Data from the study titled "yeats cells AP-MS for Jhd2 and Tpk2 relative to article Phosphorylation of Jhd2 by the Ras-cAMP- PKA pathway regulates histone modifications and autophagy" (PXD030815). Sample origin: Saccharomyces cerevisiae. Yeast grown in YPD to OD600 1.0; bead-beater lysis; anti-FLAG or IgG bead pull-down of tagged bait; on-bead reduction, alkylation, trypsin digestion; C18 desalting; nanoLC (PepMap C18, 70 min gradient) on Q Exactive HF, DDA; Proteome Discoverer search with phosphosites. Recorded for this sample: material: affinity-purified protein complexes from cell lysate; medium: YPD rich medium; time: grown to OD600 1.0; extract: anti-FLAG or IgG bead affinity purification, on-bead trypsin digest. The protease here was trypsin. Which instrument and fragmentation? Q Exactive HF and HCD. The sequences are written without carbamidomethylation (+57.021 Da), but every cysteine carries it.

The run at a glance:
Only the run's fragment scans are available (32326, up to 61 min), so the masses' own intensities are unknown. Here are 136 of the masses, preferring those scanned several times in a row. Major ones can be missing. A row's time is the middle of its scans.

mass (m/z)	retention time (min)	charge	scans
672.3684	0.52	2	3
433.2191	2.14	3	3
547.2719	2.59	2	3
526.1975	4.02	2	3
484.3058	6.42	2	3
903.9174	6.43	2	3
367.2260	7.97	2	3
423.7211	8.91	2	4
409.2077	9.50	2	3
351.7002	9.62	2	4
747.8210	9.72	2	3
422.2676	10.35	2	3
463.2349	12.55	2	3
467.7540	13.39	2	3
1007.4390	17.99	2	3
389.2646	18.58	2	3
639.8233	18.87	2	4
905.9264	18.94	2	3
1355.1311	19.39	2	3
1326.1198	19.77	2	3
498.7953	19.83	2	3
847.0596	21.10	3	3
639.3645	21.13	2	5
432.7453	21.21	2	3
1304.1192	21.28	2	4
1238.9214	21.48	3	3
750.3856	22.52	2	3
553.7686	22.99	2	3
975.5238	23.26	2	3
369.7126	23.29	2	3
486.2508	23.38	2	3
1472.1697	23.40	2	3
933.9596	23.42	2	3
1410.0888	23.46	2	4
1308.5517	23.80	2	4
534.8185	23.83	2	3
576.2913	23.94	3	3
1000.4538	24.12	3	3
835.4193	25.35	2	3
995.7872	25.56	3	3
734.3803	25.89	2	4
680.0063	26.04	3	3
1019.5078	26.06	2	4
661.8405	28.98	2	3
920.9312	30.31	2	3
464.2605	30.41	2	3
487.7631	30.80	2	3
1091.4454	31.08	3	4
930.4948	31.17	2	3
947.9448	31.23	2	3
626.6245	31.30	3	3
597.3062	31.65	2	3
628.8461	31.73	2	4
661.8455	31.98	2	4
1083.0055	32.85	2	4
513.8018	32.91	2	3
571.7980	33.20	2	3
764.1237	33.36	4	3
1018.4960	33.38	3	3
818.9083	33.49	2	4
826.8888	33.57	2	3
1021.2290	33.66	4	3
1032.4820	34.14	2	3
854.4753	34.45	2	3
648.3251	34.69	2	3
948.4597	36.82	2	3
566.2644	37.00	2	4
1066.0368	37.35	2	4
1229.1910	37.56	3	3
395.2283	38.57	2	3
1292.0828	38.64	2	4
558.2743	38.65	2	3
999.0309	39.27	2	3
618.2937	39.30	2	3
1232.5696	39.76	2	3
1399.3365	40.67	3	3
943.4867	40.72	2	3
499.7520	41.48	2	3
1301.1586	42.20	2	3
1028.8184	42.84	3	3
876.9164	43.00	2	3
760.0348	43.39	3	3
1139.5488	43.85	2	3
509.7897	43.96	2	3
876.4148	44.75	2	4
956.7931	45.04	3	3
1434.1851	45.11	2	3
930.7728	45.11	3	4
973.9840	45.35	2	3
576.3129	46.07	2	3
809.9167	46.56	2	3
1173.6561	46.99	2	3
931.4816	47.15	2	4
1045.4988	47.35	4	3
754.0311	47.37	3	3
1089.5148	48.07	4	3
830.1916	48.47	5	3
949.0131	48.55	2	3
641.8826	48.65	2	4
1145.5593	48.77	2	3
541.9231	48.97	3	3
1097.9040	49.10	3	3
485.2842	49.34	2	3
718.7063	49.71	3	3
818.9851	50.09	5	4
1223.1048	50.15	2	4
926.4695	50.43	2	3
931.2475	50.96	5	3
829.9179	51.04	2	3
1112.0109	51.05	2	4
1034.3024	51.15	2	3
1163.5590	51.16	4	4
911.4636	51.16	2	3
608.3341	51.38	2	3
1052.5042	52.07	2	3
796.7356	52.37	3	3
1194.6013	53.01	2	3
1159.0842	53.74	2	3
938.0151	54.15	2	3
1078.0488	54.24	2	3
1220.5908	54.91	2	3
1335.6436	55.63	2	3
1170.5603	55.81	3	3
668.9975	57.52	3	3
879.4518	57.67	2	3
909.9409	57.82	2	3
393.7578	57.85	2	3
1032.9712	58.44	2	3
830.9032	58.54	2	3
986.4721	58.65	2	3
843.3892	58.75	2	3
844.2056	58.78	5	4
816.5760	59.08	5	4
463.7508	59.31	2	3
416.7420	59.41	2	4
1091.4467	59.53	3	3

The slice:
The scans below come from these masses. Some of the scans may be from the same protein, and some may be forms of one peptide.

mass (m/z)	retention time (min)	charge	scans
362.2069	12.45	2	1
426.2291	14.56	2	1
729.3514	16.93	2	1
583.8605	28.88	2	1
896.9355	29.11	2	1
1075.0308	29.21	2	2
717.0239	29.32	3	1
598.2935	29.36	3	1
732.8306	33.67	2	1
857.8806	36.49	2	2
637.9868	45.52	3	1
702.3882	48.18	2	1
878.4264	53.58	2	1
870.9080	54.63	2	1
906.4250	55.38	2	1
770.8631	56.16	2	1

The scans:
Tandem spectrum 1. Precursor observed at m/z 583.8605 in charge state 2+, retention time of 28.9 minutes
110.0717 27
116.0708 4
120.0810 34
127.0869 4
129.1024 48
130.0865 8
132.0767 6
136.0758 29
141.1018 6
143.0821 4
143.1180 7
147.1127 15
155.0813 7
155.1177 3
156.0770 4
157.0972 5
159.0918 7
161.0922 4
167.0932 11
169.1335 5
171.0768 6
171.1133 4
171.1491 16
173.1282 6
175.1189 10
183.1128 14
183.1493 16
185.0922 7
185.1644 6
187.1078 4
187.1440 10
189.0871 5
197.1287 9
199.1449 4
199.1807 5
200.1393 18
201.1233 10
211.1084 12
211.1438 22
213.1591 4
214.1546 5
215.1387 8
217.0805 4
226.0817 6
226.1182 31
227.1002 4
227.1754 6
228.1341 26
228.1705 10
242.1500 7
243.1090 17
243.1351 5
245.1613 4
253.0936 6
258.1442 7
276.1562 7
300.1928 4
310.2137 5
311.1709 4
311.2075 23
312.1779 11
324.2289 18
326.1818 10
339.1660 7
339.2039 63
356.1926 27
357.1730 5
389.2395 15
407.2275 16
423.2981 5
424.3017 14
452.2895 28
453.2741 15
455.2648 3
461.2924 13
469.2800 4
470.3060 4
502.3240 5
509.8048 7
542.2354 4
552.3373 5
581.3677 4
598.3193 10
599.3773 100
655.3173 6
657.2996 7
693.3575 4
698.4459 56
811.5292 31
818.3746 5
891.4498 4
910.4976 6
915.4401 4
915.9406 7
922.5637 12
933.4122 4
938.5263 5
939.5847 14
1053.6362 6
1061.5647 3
Fragment annotation: 147.1127 [y1+ +K] | 276.1562 [y2+ +E] | 389.2395 [y3+ +L] | 502.3240 [y4+ +L] | 599.3773 [y5+ +P] | 300.1928 [y5++] | 698.4459 [y6+ +V] | 811.5292 [y7+ +I] | 939.5847 [y8+ +Q] | 1053.6362 [y9+ +N] | 228.1341 [b2+ +IN] | 356.1926 [b3+ +Q] | 469.2800 [b4+ +I] | 129.1024 [y1-H2O+] | 130.0865 [y1-NH3+] | 258.1442 [y2-H2O+] | 581.3677 [y5-H2O+] | 922.5637 [y8-NH3+] | 461.2924 [y8-H2O++] | 211.1084 [b2-NH3+] | 339.1660 [b3-NH3+] | 200.1393 [a2+] | 310.2137 [internal IVP] | 324.2289 [internal PLL] | 423.2981 [internal IVPL] | 453.2741 [internal PLLE] | 455.2648 [internal NQIV]
Suggested sequence: INQIVPLLEK (confident, 99%)

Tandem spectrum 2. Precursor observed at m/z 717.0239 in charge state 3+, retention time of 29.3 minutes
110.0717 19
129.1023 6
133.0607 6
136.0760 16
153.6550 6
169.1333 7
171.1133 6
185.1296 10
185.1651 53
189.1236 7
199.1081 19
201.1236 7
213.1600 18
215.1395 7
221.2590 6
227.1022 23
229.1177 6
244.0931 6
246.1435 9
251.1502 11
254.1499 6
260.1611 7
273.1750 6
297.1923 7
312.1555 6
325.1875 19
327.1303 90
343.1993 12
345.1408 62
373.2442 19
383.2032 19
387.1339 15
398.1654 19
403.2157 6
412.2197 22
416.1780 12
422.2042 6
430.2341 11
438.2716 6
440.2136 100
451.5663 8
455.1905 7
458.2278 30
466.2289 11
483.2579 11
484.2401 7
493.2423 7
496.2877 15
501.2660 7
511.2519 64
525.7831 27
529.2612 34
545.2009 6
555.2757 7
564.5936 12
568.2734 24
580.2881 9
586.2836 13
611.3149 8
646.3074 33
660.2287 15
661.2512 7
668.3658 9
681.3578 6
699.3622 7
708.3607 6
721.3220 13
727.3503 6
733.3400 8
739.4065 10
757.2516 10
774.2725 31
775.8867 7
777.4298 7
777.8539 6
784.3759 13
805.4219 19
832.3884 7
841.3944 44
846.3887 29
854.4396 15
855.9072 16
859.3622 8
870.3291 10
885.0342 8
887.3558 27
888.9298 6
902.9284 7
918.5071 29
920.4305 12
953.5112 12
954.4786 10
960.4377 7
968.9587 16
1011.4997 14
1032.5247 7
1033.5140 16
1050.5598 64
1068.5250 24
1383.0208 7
Fragment annotation: 133.0607 [y1+ +N] | 246.1435 [y2+ +I] | 383.2032 [y3+ +H] | 496.2877 [y4+ +I] | 611.3149 [y5+ +D] | 739.4065 [y6+ +K] | 854.4396 [y7+ +D] | 953.5112 [y8+ +V] | 1050.5598 [y9+ +P] | 525.7831 [y9++] | 775.8867 [y14++] | 855.9072 [y15++ +C] | 920.4305 [y16++ +E] | 968.9587 [y17++ +P] | 646.3074 [y17+++] | 213.1600 [b2+ +VL] | 229.1177 [y2-NH3+] | 960.4377 [y17-NH3++] | 185.1651 [a2+] | 312.1555 [internal PVD] | 325.1875 [internal NLP] | 343.1993 [internal VDK] | 387.1339 [internal PEC] | 440.2136 [internal DNLP] | 458.2278 [internal VDKD] | 545.2009 [internal PECAS] | 555.2757 [internal PVDKD] | 660.2287 [internal PECASD] | 668.3658 [internal PVDKDI] | 110.0717 [imm. H]
Suggested sequence: VLPECASDNLPVDKDIHIN (confident, 99%)

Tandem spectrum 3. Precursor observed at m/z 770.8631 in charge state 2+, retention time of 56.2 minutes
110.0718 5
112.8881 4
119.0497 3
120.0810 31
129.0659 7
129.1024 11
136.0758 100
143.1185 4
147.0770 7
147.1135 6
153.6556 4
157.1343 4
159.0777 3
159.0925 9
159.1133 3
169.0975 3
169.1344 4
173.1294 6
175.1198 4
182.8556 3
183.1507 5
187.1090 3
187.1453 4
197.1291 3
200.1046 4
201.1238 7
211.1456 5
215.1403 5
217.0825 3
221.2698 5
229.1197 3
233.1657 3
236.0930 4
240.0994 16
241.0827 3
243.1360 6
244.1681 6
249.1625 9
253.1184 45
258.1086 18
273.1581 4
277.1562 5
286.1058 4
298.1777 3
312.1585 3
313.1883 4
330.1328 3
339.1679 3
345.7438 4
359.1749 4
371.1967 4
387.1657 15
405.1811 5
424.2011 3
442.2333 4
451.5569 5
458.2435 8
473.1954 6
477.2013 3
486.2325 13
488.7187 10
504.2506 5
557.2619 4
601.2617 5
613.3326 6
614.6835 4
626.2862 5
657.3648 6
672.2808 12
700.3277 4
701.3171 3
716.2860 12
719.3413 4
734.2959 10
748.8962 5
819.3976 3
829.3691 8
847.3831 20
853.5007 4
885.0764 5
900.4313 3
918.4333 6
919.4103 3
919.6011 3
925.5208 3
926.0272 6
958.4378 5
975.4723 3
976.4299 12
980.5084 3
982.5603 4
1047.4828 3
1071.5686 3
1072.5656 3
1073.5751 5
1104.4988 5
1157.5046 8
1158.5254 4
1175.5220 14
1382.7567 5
Fragment annotation: 253.1184 [y2+ +YA] | 258.1086 [b2+ +EQ] | 405.1811 [b3+ +F] | 504.2506 [b4+ +V] | 734.2959 [b6+ +DD] | 847.3831 [b7+ +L] | 976.4299 [b8+ +E] | 1104.4988 [b9+ +Q] | 1175.5220 [b10+ +A] | 240.0994 [b2-H2O+] | 241.0827 [b2-NH3+] | 387.1657 [b3-H2O+] | 486.2325 [b4-H2O+] | 601.2617 [b5-H2O+] | 716.2860 [b6-H2O+] | 829.3691 [b7-H2O+] | 1157.5046 [b10-H2O+] | 200.1046 [internal QA] | 201.1238 [internal DL-CO] | 215.1403 [internal LE-CO] | 229.1197 [internal DL] | 243.1360 [internal LE] | 277.1562 [internal LY] | 313.1883 [internal QAL] | 330.1328 [internal VDD] | 442.2333 [internal LEQA] | 477.2013 [internal FVDD] | 120.0810 [imm. F] | 136.0758 [imm. Y]
Suggested sequence: EQFVDDLEQALYA (confident, 99%)

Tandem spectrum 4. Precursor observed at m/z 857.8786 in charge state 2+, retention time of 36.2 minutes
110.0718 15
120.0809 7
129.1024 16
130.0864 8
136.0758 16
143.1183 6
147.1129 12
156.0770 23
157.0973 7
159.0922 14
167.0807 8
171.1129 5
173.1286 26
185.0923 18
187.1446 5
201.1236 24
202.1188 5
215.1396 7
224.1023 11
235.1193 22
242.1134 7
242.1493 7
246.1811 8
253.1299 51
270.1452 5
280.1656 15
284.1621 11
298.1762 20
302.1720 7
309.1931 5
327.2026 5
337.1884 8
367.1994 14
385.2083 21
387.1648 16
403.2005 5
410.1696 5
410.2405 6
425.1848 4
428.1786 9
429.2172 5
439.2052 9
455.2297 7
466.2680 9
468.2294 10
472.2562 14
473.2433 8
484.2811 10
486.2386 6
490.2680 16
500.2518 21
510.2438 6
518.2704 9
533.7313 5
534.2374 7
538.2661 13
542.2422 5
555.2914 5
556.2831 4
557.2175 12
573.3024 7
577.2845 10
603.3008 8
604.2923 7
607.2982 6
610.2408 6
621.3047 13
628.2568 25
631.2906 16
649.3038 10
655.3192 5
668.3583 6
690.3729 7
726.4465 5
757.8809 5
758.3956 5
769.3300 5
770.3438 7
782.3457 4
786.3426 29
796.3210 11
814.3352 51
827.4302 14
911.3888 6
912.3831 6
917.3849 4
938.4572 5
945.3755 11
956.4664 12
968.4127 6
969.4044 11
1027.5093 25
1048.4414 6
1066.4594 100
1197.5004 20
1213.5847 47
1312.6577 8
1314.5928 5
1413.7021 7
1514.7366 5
Fragment annotation: 156.0770 [y1+ +H] | 253.1299 [y2+ +P] | 439.2052 [y3+ +W] | 510.2438 [y4+ +A] | 912.3831 [y8+] | 969.4044 [y9+ +G] | 1066.4594 [y10+ +P] | 533.7313 [y10++] | 1197.5004 [y11+ +M] | 649.3038 [b6+] | 235.1193 [y2-H2O+] | 1048.4414 [y10-H2O+] | 387.1648 [b4-H2O+] | 500.2518 [b5-H2O+] | 631.2906 [b6-H2O+] | 621.3047 [a6+] | 224.1023 [internal GPS-H2O] | 242.1134 [internal GPS] | 280.1656 [internal PSL-H2O] | 298.1762 [internal PSL] | 428.1786 [internal PGGSE] | 429.2172 [internal PSLM] | 557.2175 [internal PGGSEE] | 110.0718 [imm. H] | 136.0758 [imm. Y] | 159.0922 [imm. W] | 534.2374 [y10++ isotope]
Suggested sequence: YGPSLMPGGSEEAWPH (confident, 99%)

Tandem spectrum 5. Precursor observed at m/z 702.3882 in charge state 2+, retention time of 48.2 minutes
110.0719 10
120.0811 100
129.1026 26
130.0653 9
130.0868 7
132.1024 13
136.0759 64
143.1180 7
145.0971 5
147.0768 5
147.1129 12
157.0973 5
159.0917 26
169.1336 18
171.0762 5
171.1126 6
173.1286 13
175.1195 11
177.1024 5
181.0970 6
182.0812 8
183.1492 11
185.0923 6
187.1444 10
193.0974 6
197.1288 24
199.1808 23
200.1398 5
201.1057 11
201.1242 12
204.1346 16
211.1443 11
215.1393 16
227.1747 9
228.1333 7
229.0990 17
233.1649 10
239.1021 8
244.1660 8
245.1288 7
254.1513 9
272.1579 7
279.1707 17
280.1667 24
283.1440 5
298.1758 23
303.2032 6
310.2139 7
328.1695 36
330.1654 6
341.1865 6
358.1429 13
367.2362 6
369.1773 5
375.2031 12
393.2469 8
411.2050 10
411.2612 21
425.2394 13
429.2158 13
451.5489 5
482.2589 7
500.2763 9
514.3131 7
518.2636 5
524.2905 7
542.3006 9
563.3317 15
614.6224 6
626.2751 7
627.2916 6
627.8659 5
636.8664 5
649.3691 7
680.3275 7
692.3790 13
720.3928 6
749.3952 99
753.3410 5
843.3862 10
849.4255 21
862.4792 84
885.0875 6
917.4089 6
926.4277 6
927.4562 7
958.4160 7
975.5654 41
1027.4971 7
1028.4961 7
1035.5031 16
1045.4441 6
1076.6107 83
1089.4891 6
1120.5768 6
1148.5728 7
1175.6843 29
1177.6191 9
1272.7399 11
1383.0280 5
Fragment annotation: 175.1195 [y1+ +R] | 563.3317 [y5+] | 692.3790 [y6+ +E] | 749.3952 [y7+ +G] | 375.2031 [y7++] | 862.4792 [y8+ +I] | 975.5654 [y9+ +L] | 1076.6107 [y10+ +T] | 1175.6843 [y11+ +V] | 1272.7399 [y12+ +P] | 636.8664 [y12++] | 229.0990 [b2+ +MP] | 328.1695 [b3+ +V] | 429.2158 [b4+ +T] | 542.3006 [b5+ +L] | 627.8659 [y12-H2O++] | 411.2050 [b4-H2O+] | 524.2905 [b5-H2O+] | 201.1057 [a2+] | 143.1180 [internal IG-CO] | 169.1336 [internal PV-CO] | 171.1126 [internal IG] | 173.1286 [internal VT-CO] | 187.1444 [internal TL-CO] | 197.1288 [internal PV] | 199.1808 [internal LI-CO] | 201.1242 [internal VT] | 215.1393 [internal TL] | 227.1747 [internal LI] | 280.1667 [internal PVT-H2O] | 298.1758 [internal PVT] | 411.2612 [internal PVTL] | 120.0811 [imm. F]
Suggested sequence: MPVTLIGEAVFAR (confident, 99%)

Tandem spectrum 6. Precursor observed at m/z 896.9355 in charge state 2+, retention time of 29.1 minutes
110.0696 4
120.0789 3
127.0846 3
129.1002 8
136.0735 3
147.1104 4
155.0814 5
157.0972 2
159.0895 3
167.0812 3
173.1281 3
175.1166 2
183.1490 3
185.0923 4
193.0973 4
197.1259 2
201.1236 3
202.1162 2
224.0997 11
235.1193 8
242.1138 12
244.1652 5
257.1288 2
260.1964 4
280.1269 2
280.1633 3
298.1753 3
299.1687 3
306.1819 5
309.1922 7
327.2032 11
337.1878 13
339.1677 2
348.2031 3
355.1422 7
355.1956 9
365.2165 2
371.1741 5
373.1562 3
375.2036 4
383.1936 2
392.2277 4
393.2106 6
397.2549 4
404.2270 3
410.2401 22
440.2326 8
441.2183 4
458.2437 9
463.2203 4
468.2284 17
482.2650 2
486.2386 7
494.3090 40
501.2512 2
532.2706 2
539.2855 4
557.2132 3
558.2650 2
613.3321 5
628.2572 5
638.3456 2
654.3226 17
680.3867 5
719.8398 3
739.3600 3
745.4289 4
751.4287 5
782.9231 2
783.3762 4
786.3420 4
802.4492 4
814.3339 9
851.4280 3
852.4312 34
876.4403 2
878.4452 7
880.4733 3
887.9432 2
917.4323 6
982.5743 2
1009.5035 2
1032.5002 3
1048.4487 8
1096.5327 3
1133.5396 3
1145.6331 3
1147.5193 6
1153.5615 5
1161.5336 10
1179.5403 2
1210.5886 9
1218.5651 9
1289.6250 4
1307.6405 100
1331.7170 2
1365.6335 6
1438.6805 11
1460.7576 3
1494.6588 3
Fragment annotation: 147.1104 [y1+ +K] | 260.1964 [y2+ +I] | 397.2549 [y3+ +H] | 494.3090 [y4+ +P] | 680.3867 [y5+ +W] | 751.4287 [y6+ +A] | 880.4733 [y7+ +E] | 1009.5035 [y8+ +E] | 1096.5327 [y9+ +S] | 1153.5615 [y10+ +G] | 1210.5886 [y11+ +G] | 1307.6405 [y12+ +P] | 654.3226 [y12++] | 1438.6805 [y13+ +M] | 719.8398 [y13++] | 155.0814 [b2+ +GP] | 242.1138 [b3+ +S] | 355.1956 [b4+ +L] | 486.2386 [b5+ +M] | 1289.6250 [y12-H2O+] | 224.0997 [b3-H2O+] | 337.1878 [b4-H2O+] | 468.2284 [b5-H2O+] | 127.0846 [a2+] | 327.2032 [a4+] | 458.2437 [a5+] | 887.9432 [precursor-H2O++] | 157.0972 [internal PS-CO] | 167.0812 [internal PS-H2O] | 173.1281 [internal SL-CO] | 185.0923 [internal PS] | 201.1236 [internal SL] | 235.1193 [internal PH] | 280.1633 [internal PSL-H2O] | 298.1753 [internal PSL] | 348.2031 [internal PHI] | 110.0696 [imm. H] | 159.0895 [imm. W]
Suggested sequence: GPSLMPGGSEEAWPHIK (confident, 99%)

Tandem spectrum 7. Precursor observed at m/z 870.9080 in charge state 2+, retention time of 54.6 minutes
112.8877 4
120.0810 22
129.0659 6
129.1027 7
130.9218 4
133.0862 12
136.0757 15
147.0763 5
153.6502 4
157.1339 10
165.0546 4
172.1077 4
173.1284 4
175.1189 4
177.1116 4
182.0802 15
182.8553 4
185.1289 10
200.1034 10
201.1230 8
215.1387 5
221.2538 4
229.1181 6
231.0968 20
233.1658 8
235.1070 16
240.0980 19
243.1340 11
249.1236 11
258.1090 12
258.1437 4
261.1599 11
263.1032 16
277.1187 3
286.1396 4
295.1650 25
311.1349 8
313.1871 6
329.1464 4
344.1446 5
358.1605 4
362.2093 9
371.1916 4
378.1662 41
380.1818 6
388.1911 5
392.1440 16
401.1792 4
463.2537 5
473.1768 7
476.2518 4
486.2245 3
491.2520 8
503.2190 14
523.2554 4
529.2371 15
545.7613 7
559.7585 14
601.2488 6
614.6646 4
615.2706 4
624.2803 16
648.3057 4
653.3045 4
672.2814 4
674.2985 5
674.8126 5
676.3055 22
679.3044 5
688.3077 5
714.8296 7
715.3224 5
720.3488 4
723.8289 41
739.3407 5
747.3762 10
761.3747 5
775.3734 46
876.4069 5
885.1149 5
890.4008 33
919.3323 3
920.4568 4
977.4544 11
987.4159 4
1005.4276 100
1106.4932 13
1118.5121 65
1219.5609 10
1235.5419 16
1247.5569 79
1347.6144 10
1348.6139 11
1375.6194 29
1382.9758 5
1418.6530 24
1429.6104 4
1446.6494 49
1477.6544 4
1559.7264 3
Fragment annotation: 182.0802 [y1+ +Y] | 295.1650 [y2+ +L] | 401.1792 [b3+ +DRE] | 529.2371 [b4+ +Q] | 676.3055 [b5+ +F] | 775.3734 [b6+ +V] | 890.4008 [b7+ +D] | 1005.4276 [b8+ +D] | 503.2190 [b8++] | 1118.5121 [b9+ +L] | 559.7585 [b9++] | 1247.5569 [b10+ +E] | 624.2803 [b10++] | 1375.6194 [b11+ +Q] | 688.3077 [b11++] | 1446.6494 [b12+ +A] | 723.8289 [b12++] | 1559.7264 [b13+ +L] | 476.2518 [y4-H2O+] | 987.4159 [b8-H2O+] | 615.2706 [b10-H2O++] | 679.3044 [b11-H2O++] | 714.8296 [b12-H2O++] | 715.3224 [b12-NH3++] | 648.3057 [a5+] | 747.3762 [a6+] | 1219.5609 [a10+] | 1347.6144 [a11+] | 1418.6530 [a12+] | 157.1339 [internal AL-CO] | 172.1077 [internal QA-CO] | 185.1289 [internal AL] | 200.1034 [internal QA] | 201.1230 [internal DL-CO] | 215.1387 [internal LE-CO] | 229.1181 [internal DL] | 240.0980 [internal EQ-H2O] | 243.1340 [internal LE] | 258.1090 [internal EQ] | 311.1349 [internal EQA-H2O] | 313.1871 [internal QAL] | 329.1464 [internal EQA] | 344.1446 [internal DDL] | 358.1605 [internal DLE] | 371.1916 [internal LEQ] | 120.0810 [imm. F] | 136.0757 [imm. Y] | 1348.6139 [a11+ isotope]
Suggested sequence: DREQFVDDLEQALY (confident, 99%)

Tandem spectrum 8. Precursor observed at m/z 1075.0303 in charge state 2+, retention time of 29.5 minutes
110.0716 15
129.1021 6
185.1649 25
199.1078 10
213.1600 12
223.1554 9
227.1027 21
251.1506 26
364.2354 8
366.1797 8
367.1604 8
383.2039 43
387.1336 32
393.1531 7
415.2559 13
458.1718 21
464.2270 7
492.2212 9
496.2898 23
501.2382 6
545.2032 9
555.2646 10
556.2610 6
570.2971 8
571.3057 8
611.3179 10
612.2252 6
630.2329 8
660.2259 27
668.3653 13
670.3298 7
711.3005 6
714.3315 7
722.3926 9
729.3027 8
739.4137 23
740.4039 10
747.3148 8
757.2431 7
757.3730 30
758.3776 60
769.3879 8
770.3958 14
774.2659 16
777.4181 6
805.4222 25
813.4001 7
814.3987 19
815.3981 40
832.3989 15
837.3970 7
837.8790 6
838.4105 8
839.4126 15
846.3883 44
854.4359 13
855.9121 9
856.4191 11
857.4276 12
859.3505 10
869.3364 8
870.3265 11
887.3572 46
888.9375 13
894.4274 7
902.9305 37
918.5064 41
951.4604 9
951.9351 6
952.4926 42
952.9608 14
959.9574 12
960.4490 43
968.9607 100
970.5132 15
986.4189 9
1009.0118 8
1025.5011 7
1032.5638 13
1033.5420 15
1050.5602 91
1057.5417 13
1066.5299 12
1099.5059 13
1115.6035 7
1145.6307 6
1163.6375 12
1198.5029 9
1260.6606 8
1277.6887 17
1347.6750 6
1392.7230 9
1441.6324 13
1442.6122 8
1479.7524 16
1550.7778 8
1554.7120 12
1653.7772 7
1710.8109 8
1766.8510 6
Same neutral mass as scan 2, at another charge and at about the same time. Recurring here: scan 2's y3+, y4+, y5+, y6+, y7+, y9+, y15++ and y17++.
Fragment annotation: 383.2039 [y3+ +HIN] | 496.2898 [y4+ +I] | 611.3179 [y5+ +D] | 739.4137 [y6+ +K] | 854.4359 [y7+ +D] | 1050.5602 [y9+ +PV] | 1163.6375 [y10+ +L] | 1277.6887 [y11+ +N] | 1392.7230 [y12+ +D] | 1479.7524 [y13+ +S] | 1550.7778 [y14+ +A] | 1710.8109 [y15+ +C] | 855.9121 [y15++] | 968.9607 [y17++ +PE] | 1025.5011 [y18++ +L] | 213.1600 [b2+ +VL] | 670.3298 [b6+] | 986.4189 [b9+ +SDN] | 1099.5059 [b10+ +L] | 1653.7772 [b15+] | 1766.8510 [b16+ +I] | 1009.0118 [b18++ +HI] | 366.1797 [y3-NH3+] | 722.3926 [y6-NH3+] | 837.3970 [y7-NH3+] | 1032.5638 [y9-H2O+] | 1033.5420 [y9-NH3+] | 1145.6307 [y10-H2O+] | 1260.6606 [y11-NH3+] | 959.9574 [y17-H2O++] | 960.4490 [y17-NH3++] | 185.1649 [a2+] | 1066.5299 [precursor-NH3++] | 364.2354 [internal IHI] | 387.1336 [internal PEC] | 458.1718 [internal PECA] | 545.2032 [internal PECAS] | 660.2259 [internal PECASD] | 668.3653 [internal PVDKDI] | 110.0716 [imm. H] | 856.4191 [y15++ isotope]
Suggested sequence: VLPECASDNLPVDKDIHIN (confident, 99%)

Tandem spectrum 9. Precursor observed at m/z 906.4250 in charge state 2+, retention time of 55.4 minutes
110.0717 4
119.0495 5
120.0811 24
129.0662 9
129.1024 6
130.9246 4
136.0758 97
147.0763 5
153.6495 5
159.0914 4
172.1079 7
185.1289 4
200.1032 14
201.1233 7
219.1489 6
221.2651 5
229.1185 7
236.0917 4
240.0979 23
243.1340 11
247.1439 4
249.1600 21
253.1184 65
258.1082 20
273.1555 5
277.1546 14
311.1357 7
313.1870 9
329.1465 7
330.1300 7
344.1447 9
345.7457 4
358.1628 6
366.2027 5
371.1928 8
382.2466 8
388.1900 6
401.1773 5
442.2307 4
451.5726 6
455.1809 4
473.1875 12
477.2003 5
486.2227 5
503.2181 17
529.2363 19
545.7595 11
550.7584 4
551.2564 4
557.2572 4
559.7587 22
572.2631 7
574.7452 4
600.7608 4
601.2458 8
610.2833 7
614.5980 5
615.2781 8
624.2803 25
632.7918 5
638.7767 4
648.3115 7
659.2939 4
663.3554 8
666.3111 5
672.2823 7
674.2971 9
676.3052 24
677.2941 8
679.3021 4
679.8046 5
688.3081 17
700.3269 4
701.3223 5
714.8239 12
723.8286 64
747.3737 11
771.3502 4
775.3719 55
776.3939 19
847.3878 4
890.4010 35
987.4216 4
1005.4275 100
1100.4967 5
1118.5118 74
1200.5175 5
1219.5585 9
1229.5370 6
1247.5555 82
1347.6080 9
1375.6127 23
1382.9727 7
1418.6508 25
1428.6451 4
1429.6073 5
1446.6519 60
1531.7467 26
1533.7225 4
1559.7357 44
Against scan 7, this peptide measures about 71.03 Da heavier. The peaks in common include that scan's b9++, b10+, b10++, b11+, b11++, b12+, b12++ and b13+. Shifted by that mass: scan 7's y1+ to 253.1184 (y2+ here), y2+ to 366.2027 (y3+ here).
Fragment annotation: 253.1184 [y2+ +YA] | 366.2027 [y3+ +L] | 401.1773 [b3+ +DRE] | 529.2363 [b4+ +Q] | 676.3052 [b5+ +F] | 775.3719 [b6+ +V] | 890.4010 [b7+ +D] | 1005.4275 [b8+ +D] | 503.2181 [b8++] | 1118.5118 [b9+ +L] | 559.7587 [b9++] | 1247.5555 [b10+ +E] | 624.2803 [b10++] | 1375.6127 [b11+ +Q] | 688.3081 [b11++] | 1446.6519 [b12+ +A] | 723.8286 [b12++] | 1559.7357 [b13+ +L] | 987.4216 [b8-H2O+] | 1100.4967 [b9-H2O+] | 550.7584 [b9-H2O++] | 1229.5370 [b10-H2O+] | 615.2781 [b10-H2O++] | 679.3021 [b11-H2O++] | 1428.6451 [b12-H2O+] | 714.8239 [b12-H2O++] | 648.3115 [a5+] | 747.3737 [a6+] | 1219.5585 [a10+] | 1418.6508 [a12+] | 1531.7467 [a13+] | 172.1079 [internal QA-CO] | 185.1289 [internal AL] | 200.1032 [internal QA] | 201.1233 [internal DL-CO] | 219.1489 [internal FV-CO] | 229.1185 [internal DL] | 240.0979 [internal EQ-H2O] | 243.1340 [internal LE] | 247.1439 [internal FV] | 249.1600 [internal LY-CO] | 258.1082 [internal EQ] | 277.1546 [internal LY] | 311.1357 [internal EQA-H2O] | 313.1870 [internal QAL] | 329.1465 [internal EQA] | 330.1300 [internal VDD] | 344.1447 [internal DDL] | 358.1628 [internal DLE] | 371.1928 [internal LEQ] | 442.2307 [internal LEQA] | 473.1875 [internal DDLE] | 477.2003 [internal FVDD] | 486.2227 [internal DLEQ] | 120.0811 [imm. F] | 136.0758 [imm. Y] | 551.2564 [b9-H2O++ isotope] | 679.8046 [b11-H2O++ isotope]
Suggested sequence: DREQFVDDLEQALYA (confident, 99%)

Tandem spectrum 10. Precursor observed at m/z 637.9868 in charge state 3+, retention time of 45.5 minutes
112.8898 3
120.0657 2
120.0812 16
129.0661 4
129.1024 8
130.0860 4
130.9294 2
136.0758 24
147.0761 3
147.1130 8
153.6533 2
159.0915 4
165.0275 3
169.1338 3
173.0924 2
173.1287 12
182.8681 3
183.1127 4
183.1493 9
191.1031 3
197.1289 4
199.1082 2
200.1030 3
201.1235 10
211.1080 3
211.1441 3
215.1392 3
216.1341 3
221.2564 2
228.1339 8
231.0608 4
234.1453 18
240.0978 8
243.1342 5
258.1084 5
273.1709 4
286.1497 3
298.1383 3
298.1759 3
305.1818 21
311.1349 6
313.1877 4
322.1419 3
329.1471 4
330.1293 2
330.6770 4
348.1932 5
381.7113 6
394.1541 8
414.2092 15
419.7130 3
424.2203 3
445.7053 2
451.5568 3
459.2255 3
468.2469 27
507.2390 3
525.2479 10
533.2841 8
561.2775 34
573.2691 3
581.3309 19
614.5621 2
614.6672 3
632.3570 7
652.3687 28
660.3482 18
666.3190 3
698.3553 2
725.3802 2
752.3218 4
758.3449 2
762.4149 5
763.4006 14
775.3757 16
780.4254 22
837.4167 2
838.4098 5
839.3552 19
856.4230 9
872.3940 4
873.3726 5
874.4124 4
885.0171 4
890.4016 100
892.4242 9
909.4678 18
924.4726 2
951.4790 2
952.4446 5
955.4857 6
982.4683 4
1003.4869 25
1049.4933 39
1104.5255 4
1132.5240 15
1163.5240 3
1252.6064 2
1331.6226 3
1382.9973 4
Fragment annotation: 147.1130 [y1+ +K] | 234.1453 [y2+ +S] | 305.1818 [y3+ +A] | 468.2469 [y4+ +Y] | 581.3309 [y5+ +L] | 652.3687 [y6+ +A] | 780.4254 [y7+ +Q] | 909.4678 [y8+ +E] | 1252.6064 [y11+ +DDL] | 286.1497 [b2+ +RE] | 414.2092 [b3+ +Q] | 561.2775 [b4+ +F] | 660.3482 [b5+ +V] | 330.6770 [b5++] | 775.3757 [b6+ +D] | 890.4016 [b7+ +D] | 445.7053 [b7++] | 1003.4869 [b8+ +L] | 1132.5240 [b9+ +E] | 1331.6226 [b11+ +QA] | 666.3190 [b11++] | 129.1024 [y1-H2O+] | 130.0860 [y1-NH3+] | 216.1341 [y2-H2O+] | 762.4149 [y7-H2O+] | 763.4006 [y7-NH3+] | 381.7113 [y7-H2O++] | 758.3449 [b6-NH3+] | 872.3940 [b7-H2O+] | 873.3726 [b7-NH3+] | 874.4124 [b15-H2O++] | 533.2841 [a4+] | 200.1030 [internal QA] | 215.1392 [internal LE-CO] | 231.0608 [internal DD] | 240.0978 [internal EQ-H2O] | 243.1342 [internal LE] | 258.1084 [internal EQ] | 311.1349 [internal EQA-H2O] | 313.1877 [internal QAL] | 322.1419 [internal YAS] | 329.1471 [internal EQA] | 330.1293 [internal VDD] | 348.1932 [internal ALY] | 120.0812 [imm. F] | 136.0758 [imm. Y]
Suggested sequence: REQFVDDLEQALYASK (confident, 99%)

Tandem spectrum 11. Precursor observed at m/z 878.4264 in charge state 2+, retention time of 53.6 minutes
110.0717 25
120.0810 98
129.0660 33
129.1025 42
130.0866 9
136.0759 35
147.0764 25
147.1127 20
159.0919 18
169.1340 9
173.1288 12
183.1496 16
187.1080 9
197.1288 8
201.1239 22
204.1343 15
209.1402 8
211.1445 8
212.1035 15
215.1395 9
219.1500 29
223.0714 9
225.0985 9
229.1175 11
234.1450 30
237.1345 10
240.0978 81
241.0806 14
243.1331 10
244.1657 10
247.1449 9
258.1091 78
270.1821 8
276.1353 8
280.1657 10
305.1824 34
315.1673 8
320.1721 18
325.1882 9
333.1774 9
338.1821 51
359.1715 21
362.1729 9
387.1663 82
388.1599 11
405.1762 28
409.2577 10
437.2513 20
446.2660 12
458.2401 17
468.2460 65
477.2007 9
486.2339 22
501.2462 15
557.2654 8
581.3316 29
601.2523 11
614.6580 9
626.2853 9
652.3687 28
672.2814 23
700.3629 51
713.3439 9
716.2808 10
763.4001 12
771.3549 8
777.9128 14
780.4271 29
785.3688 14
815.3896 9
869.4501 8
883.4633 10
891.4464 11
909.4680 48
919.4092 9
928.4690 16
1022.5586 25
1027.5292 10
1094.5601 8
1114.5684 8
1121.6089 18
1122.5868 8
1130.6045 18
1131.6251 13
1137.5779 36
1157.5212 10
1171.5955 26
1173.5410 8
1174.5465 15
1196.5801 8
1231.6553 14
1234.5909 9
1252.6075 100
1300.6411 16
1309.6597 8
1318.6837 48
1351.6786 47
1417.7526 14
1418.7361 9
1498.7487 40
Compared with scan 10, this peptide measures about 156.10 Da lighter. The peaks in common include that scan's y2+, y3+, y4+, y5+, y6+, y7+, y8+ and y11+. Moved by the same mass: scan 10's b3+ to 258.1091 (b2+ here), b4+ to 405.1762 (b3+ here).
Fragment annotation: 147.1127 [y1+ +K] | 234.1450 [y2+ +S] | 305.1824 [y3+ +A] | 468.2460 [y4+ +Y] | 581.3316 [y5+ +L] | 652.3687 [y6+ +A] | 780.4271 [y7+ +Q] | 909.4680 [y8+ +E] | 1022.5586 [y9+ +L] | 1137.5779 [y10+ +D] | 1252.6075 [y11+ +D] | 1351.6786 [y12+ +V] | 1498.7487 [y13+ +F] | 258.1091 [b2+ +EQ] | 405.1762 [b3+ +F] | 129.1025 [y1-H2O+] | 130.0866 [y1-NH3+] | 763.4001 [y7-NH3+] | 1234.5909 [y11-H2O+] | 240.0978 [b2-H2O+] | 241.0806 [b2-NH3+] | 387.1663 [b3-H2O+] | 486.2339 [b4-H2O+] | 716.2808 [b6-H2O+] | 1157.5212 [b10-H2O+] | 201.1239 [internal DL-CO] | 215.1395 [internal LE-CO] | 219.1500 [internal FV-CO] | 229.1175 [internal DL] | 243.1331 [internal LE] | 247.1449 [internal FV] | 276.1353 [internal QF] | 362.1729 [internal FVD] | 477.2007 [internal FVDD] | 120.0810 [imm. F] | 136.0759 [imm. Y]
Suggested sequence: EQFVDDLEQALYASK (confident, 99%)

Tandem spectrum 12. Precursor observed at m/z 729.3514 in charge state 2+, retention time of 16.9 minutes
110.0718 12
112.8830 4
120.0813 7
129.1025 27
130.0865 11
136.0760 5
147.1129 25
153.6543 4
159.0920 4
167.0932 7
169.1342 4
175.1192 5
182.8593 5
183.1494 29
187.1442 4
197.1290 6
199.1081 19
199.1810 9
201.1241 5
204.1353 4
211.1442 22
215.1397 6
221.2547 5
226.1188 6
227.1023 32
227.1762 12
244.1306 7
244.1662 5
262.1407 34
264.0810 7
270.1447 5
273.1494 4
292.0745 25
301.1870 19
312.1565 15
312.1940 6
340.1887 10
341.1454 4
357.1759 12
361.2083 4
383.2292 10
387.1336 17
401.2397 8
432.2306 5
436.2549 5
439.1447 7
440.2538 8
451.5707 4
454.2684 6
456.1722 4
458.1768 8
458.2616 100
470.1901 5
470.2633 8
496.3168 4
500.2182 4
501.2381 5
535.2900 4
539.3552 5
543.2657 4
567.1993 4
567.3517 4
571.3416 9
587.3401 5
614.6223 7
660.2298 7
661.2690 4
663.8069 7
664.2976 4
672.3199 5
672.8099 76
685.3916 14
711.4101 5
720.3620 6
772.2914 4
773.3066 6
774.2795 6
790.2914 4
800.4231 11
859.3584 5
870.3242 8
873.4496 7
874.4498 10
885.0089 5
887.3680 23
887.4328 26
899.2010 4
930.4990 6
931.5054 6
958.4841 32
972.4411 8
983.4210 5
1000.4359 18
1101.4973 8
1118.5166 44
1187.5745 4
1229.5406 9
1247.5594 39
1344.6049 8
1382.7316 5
Fragment annotation: 147.1129 [y1+ +K] | 262.1407 [y2+ +D] | 361.2083 [y3+ +V] | 458.2616 [y4+ +P] | 571.3416 [y5+ +L] | 685.3916 [y6+ +N] | 800.4231 [y7+ +D] | 958.4841 [y9+ +AS] | 1118.5166 [y10+ +C] | 1247.5594 [y11+ +E] | 1344.6049 [y12+ +P] | 672.8099 [y12++] | 211.1442 [b2+ +LP] | 340.1887 [b3+ +E] | 500.2182 [b4+ +C] | 773.3066 [b7+ +ASD] | 887.3680 [b8+ +N] | 1000.4359 [b9+ +L] | 129.1025 [y1-H2O+] | 130.0865 [y1-NH3+] | 244.1306 [y2-H2O+] | 440.2538 [y4-H2O+] | 1101.4973 [y10-NH3+] | 1229.5406 [y11-H2O+] | 663.8069 [y12-H2O++] | 664.2976 [y12-NH3++] | 870.3242 [b8-NH3+] | 983.4210 [b9-NH3+] | 183.1494 [a2+] | 312.1940 [a3+] | 859.3584 [a8+] | 972.4411 [a9+] | 169.1342 [internal PV-CO] | 197.1290 [internal PV] | 199.1081 [internal PE-CO] | 227.1023 [internal PE] | 312.1565 [internal PVD] | 387.1336 [internal PEC] | 660.2298 [internal PECASD]
Suggested sequence: LPECASDNLPVDK (confident, 99%)

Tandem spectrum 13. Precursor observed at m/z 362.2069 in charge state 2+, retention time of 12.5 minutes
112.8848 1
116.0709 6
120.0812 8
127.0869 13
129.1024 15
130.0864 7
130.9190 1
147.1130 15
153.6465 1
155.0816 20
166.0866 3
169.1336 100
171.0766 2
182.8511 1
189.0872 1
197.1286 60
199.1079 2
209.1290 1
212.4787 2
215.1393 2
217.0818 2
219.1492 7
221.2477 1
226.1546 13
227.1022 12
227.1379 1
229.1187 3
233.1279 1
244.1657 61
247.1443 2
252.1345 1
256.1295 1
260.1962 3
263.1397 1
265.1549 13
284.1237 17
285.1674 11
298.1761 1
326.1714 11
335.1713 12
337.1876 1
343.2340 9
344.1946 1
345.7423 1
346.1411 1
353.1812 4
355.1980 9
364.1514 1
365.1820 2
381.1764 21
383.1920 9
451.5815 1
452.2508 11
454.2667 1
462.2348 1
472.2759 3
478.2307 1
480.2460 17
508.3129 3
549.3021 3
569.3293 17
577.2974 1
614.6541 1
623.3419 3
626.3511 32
Fragment annotation: 147.1130 [y1+ +K] | 244.1657 [y2+ +P] | 343.2340 [y3+ +V] | 472.2759 [y4+ +E] | 569.3293 [y5+ +P] | 285.1674 [y5++] | 626.3511 [y6+ +G] | 155.0816 [b2+ +PG] | 252.1345 [b3+ +P] | 381.1764 [b4+ +E] | 480.2460 [b5+ +V] | 577.2974 [b6+ +P] | 129.1024 [y1-H2O+] | 130.0864 [y1-NH3+] | 226.1546 [y2-H2O+] | 227.1379 [y2-NH3+] | 454.2667 [y4-H2O+] | 462.2348 [b5-H2O+] | 127.0869 [a2+] | 353.1812 [a4+] | 452.2508 [a5+] | 549.3021 [a6+] | 284.1237 [internal GPE] | 326.1714 [internal PEV] | 383.1920 [internal GPEV]
Suggested sequence: PGPEVPK (confident, 99%)

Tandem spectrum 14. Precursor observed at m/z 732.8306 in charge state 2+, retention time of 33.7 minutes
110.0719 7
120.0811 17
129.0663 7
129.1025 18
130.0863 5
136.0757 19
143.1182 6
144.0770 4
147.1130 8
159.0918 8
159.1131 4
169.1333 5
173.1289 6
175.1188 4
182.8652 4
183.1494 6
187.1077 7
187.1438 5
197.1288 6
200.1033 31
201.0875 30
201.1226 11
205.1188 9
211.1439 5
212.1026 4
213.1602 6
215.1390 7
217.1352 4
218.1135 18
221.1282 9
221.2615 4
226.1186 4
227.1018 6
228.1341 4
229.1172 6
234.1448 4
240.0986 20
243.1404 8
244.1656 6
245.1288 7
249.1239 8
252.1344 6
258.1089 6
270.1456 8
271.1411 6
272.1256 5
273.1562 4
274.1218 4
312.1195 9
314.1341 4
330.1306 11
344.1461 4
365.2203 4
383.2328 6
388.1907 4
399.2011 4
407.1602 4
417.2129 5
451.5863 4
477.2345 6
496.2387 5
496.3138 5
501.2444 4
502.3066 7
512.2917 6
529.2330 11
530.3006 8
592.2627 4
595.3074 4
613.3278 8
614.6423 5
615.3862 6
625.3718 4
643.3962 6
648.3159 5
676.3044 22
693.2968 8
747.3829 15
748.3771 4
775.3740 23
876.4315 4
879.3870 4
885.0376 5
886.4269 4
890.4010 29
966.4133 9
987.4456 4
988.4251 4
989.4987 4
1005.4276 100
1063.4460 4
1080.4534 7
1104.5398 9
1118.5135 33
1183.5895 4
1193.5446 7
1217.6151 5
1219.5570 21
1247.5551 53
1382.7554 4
Relative to scan 7, the neutral mass is about 276.15 Da lighter. Shared peaks include scan 7's b4+, b5+, b6+, b7+, b8+, b9+ and b10+.
Fragment annotation: 218.1135 [y2+ +QA] | 529.2330 [b4+] | 676.3044 [b5+ +F] | 775.3740 [b6+ +V] | 388.1907 [b6++] | 890.4010 [b7+ +D] | 1005.4276 [b8+ +D] | 1118.5135 [b9+ +L] | 1247.5551 [b10+ +E] | 200.1033 [y2-H2O+] | 201.0875 [y2-NH3+] | 330.1306 [y3-NH3+] | 501.2444 [a4+] | 747.3829 [a6+] | 1219.5570 [a10+] | 344.1461 [internal DDL] | 120.0811 [imm. F]
Suggested sequence: DREQFVDDLEQA (confident, 98%)

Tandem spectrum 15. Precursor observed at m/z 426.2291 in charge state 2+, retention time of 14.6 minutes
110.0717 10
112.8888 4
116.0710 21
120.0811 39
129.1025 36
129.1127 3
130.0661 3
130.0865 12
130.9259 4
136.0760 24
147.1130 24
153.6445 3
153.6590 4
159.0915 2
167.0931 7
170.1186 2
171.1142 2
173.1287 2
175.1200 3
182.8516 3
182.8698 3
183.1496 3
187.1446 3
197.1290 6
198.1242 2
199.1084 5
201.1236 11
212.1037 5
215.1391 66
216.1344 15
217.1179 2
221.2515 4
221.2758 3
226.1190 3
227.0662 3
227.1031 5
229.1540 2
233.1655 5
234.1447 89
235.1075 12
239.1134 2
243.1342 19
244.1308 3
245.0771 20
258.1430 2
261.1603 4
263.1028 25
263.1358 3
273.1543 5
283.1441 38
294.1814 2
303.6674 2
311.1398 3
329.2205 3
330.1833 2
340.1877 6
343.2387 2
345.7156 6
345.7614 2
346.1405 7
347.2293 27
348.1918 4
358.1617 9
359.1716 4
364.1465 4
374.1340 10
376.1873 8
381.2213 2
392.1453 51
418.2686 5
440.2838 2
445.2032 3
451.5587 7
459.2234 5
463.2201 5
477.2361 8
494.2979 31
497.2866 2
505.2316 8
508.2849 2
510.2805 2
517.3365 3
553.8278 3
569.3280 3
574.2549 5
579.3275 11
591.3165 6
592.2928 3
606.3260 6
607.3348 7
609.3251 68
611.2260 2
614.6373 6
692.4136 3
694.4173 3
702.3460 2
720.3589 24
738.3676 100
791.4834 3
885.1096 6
Fragment annotation: 147.1130 [y1+ +K] | 234.1447 [y2+ +S] | 347.2293 [y3+ +I] | 494.2979 [y4+ +F] | 609.3251 [y5+ +D] | 738.3676 [y6+ +E] | 243.1342 [b2+ +IE] | 358.1617 [b3+ +D] | 505.2316 [b4+ +F] | 129.1025 [y1-H2O+] | 130.0865 [y1-NH3+] | 216.1344 [y2-H2O+] | 217.1179 [y2-NH3+] | 329.2205 [y3-H2O+] | 591.3165 [y5-H2O+] | 592.2928 [y5-NH3+] | 720.3589 [y6-H2O+] | 215.1391 [a2+] | 477.2361 [a4+] | 173.1287 [internal IS-CO] | 201.1236 [internal IS] | 227.0662 [internal ED-H2O] | 233.1655 [internal FI-CO] | 235.1075 [internal DF-CO] | 245.0771 [internal ED] | 261.1603 [internal FI] | 263.1028 [internal DF] | 330.1833 [internal FIS-H2O] | 348.1918 [internal FIS] | 374.1340 [internal EDF-H2O] | 376.1873 [internal DFI] | 392.1453 [internal EDF] | 463.2201 [internal DFIS] | 120.0811 [imm. F]
Suggested sequence: IEDFISK (confident, 99%)

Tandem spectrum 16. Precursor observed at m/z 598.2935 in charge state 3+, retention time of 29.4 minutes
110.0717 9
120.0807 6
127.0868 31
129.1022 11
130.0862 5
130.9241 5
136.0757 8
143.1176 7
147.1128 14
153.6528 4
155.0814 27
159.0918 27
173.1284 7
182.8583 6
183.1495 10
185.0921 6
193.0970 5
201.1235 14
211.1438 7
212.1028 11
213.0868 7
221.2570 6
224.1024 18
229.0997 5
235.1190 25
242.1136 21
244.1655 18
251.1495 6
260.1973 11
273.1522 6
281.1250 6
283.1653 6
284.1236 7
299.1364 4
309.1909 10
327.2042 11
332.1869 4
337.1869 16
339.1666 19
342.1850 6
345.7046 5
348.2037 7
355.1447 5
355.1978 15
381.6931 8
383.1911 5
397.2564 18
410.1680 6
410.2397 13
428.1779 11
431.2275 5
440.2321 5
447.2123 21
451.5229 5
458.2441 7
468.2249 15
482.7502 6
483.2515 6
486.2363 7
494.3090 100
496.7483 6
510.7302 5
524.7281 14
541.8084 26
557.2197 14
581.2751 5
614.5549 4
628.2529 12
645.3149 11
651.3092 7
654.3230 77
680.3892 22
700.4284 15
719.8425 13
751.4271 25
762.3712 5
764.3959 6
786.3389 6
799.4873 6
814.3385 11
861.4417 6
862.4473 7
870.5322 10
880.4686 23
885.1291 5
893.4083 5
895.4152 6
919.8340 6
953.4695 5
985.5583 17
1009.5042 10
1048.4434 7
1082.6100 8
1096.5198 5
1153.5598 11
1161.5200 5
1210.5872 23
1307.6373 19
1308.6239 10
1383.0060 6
The same neutral mass as scan 6, in a different charge state and at about the same time. The peaks in common include that scan's y6+, y7+, y8+, y10+, y11+, y12+, y12++ and y13++.
Fragment annotation: 147.1128 [y1+ +K] | 260.1973 [y2+ +I] | 397.2564 [y3+ +H] | 494.3090 [y4+ +P] | 680.3892 [y5+ +W] | 751.4271 [y6+ +A] | 880.4686 [y7+ +E] | 1009.5042 [y8+ +E] | 1153.5598 [y10+ +GS] | 1210.5872 [y11+ +G] | 1307.6373 [y12+ +P] | 654.3230 [y12++] | 719.8425 [y13++ +M] | 155.0814 [b2+ +GP] | 242.1136 [b3+ +S] | 355.1978 [b4+ +L] | 486.2363 [b5+ +M] | 129.1022 [y1-H2O+] | 130.0862 [y1-NH3+] | 332.1869 [y5-NH3++] | 496.7483 [y8-NH3++] | 645.3149 [y12-H2O++] | 224.1024 [b3-H2O+] | 337.1869 [b4-H2O+] | 468.2249 [b5-H2O+] | 127.0868 [a2+] | 327.2042 [a4+] | 458.2441 [a5+] | 173.1284 [internal SL-CO] | 185.0921 [internal PS] | 201.1235 [internal SL] | 212.1028 [internal PGG] | 229.0997 [internal MP] | 235.1190 [internal PH] | 251.1495 [internal HI] | 299.1364 [internal PGGS] | 342.1850 [internal LMP] | 348.2037 [internal PHI] | 428.1779 [internal PGGSE] | 557.2197 [internal PGGSEE] | 110.0717 [imm. H] | 159.0918 [imm. W]
Suggested sequence: GPSLMPGGSEEAWPHIK (confident, 99%)

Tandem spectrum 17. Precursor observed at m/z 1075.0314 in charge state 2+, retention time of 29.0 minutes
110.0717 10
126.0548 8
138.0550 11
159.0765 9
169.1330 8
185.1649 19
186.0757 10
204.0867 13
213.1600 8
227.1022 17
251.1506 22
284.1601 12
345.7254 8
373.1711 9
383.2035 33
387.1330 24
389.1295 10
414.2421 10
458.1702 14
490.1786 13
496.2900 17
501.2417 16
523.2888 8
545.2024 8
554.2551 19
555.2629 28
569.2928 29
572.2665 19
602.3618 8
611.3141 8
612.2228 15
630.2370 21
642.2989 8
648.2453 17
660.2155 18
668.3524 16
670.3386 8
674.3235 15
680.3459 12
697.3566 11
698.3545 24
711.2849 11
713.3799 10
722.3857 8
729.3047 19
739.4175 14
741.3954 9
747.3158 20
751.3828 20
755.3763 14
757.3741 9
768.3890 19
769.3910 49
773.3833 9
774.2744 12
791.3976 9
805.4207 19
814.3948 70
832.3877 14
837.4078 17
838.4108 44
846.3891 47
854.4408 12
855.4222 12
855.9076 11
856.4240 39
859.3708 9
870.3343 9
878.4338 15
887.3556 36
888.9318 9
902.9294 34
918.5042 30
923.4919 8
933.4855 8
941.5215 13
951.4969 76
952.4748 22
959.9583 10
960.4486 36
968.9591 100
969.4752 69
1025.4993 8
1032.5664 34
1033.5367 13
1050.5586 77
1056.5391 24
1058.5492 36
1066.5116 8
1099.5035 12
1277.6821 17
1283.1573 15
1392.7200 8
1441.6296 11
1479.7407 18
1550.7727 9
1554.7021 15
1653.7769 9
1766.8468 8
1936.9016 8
The same neutral mass as scan 2, at another charge and at about the same time. Recurring here: that scan's y3+, y4+, y5+, y6+, y7+, y9+, y15++ and y17++.
Fragment annotation: 383.2035 [y3+ +HIN] | 496.2900 [y4+ +I] | 611.3141 [y5+ +D] | 739.4175 [y6+ +K] | 854.4408 [y7+ +D] | 1050.5586 [y9+ +PV] | 1277.6821 [y11+ +NL] | 1392.7200 [y12+ +D] | 1479.7407 [y13+ +S] | 1550.7727 [y14+ +A] | 855.9076 [y15++ +C] | 1936.9016 [y17+ +PE] | 968.9591 [y17++] | 1025.4993 [y18++ +L] | 213.1600 [b2+ +VL] | 1099.5035 [b10+] | 1653.7769 [b15+] | 1766.8468 [b16+ +I] | 952.4748 [b17++ +H] | 722.3857 [y6-NH3+] | 837.4078 [y7-NH3+] | 1033.5367 [y9-NH3+] | 959.9583 [y17-H2O++] | 960.4486 [y17-NH3++] | 185.1649 [a2+] | 1066.5116 [precursor-NH3++] | 387.1330 [internal PEC] | 458.1702 [internal PECA] | 545.2024 [internal PECAS] | 110.0717 [imm. H]
Suggested sequence: VLPECASDNLPVDKDIHIN (confident, 99%)

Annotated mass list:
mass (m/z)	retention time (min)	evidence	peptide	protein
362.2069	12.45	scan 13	PGPEVPK	GND1
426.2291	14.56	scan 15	IEDFISK	GND1
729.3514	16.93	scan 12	LPECASDNLPVDK	GND1
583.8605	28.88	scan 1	INQIVPLLEK	GND1
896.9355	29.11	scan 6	GPSLMPGGSEEAWPHIK	GND1
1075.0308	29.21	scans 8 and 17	VLPECASDNLPVDKDIHIN	GND1
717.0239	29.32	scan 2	VLPECASDNLPVDKDIHIN	GND1
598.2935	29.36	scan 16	GPSLMPGGSEEAWPHIK	GND1
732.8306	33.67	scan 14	DREQFVDDLEQA	GND1
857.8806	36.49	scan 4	YGPSLMPGGSEEAWPH	GND1
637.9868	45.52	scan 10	REQFVDDLEQALYASK	GND1
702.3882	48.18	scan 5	MPVTLIGEAVFAR	GND1 (or a close relative)
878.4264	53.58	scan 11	EQFVDDLEQALYASK	GND1
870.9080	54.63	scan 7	DREQFVDDLEQALY	GND1
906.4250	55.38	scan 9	DREQFVDDLEQALYA	GND1
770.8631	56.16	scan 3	EQFVDDLEQALYA	GND1

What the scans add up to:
- Scans 1, 2, 3, 4, 5, 6, 7, 8, 9, 10, 11, 12, 13, 14, 15, 16 and 17: 14 peptides of 6-phosphogluconate dehydrogenase, decarboxylating 1 (GND1, P38720). These scans cover residues 57-63, 84-93, 136-153, 274-286, 303-309, 314-330 and 456-474 of its 489 residues. 1 of the peptides could also come from a close relative.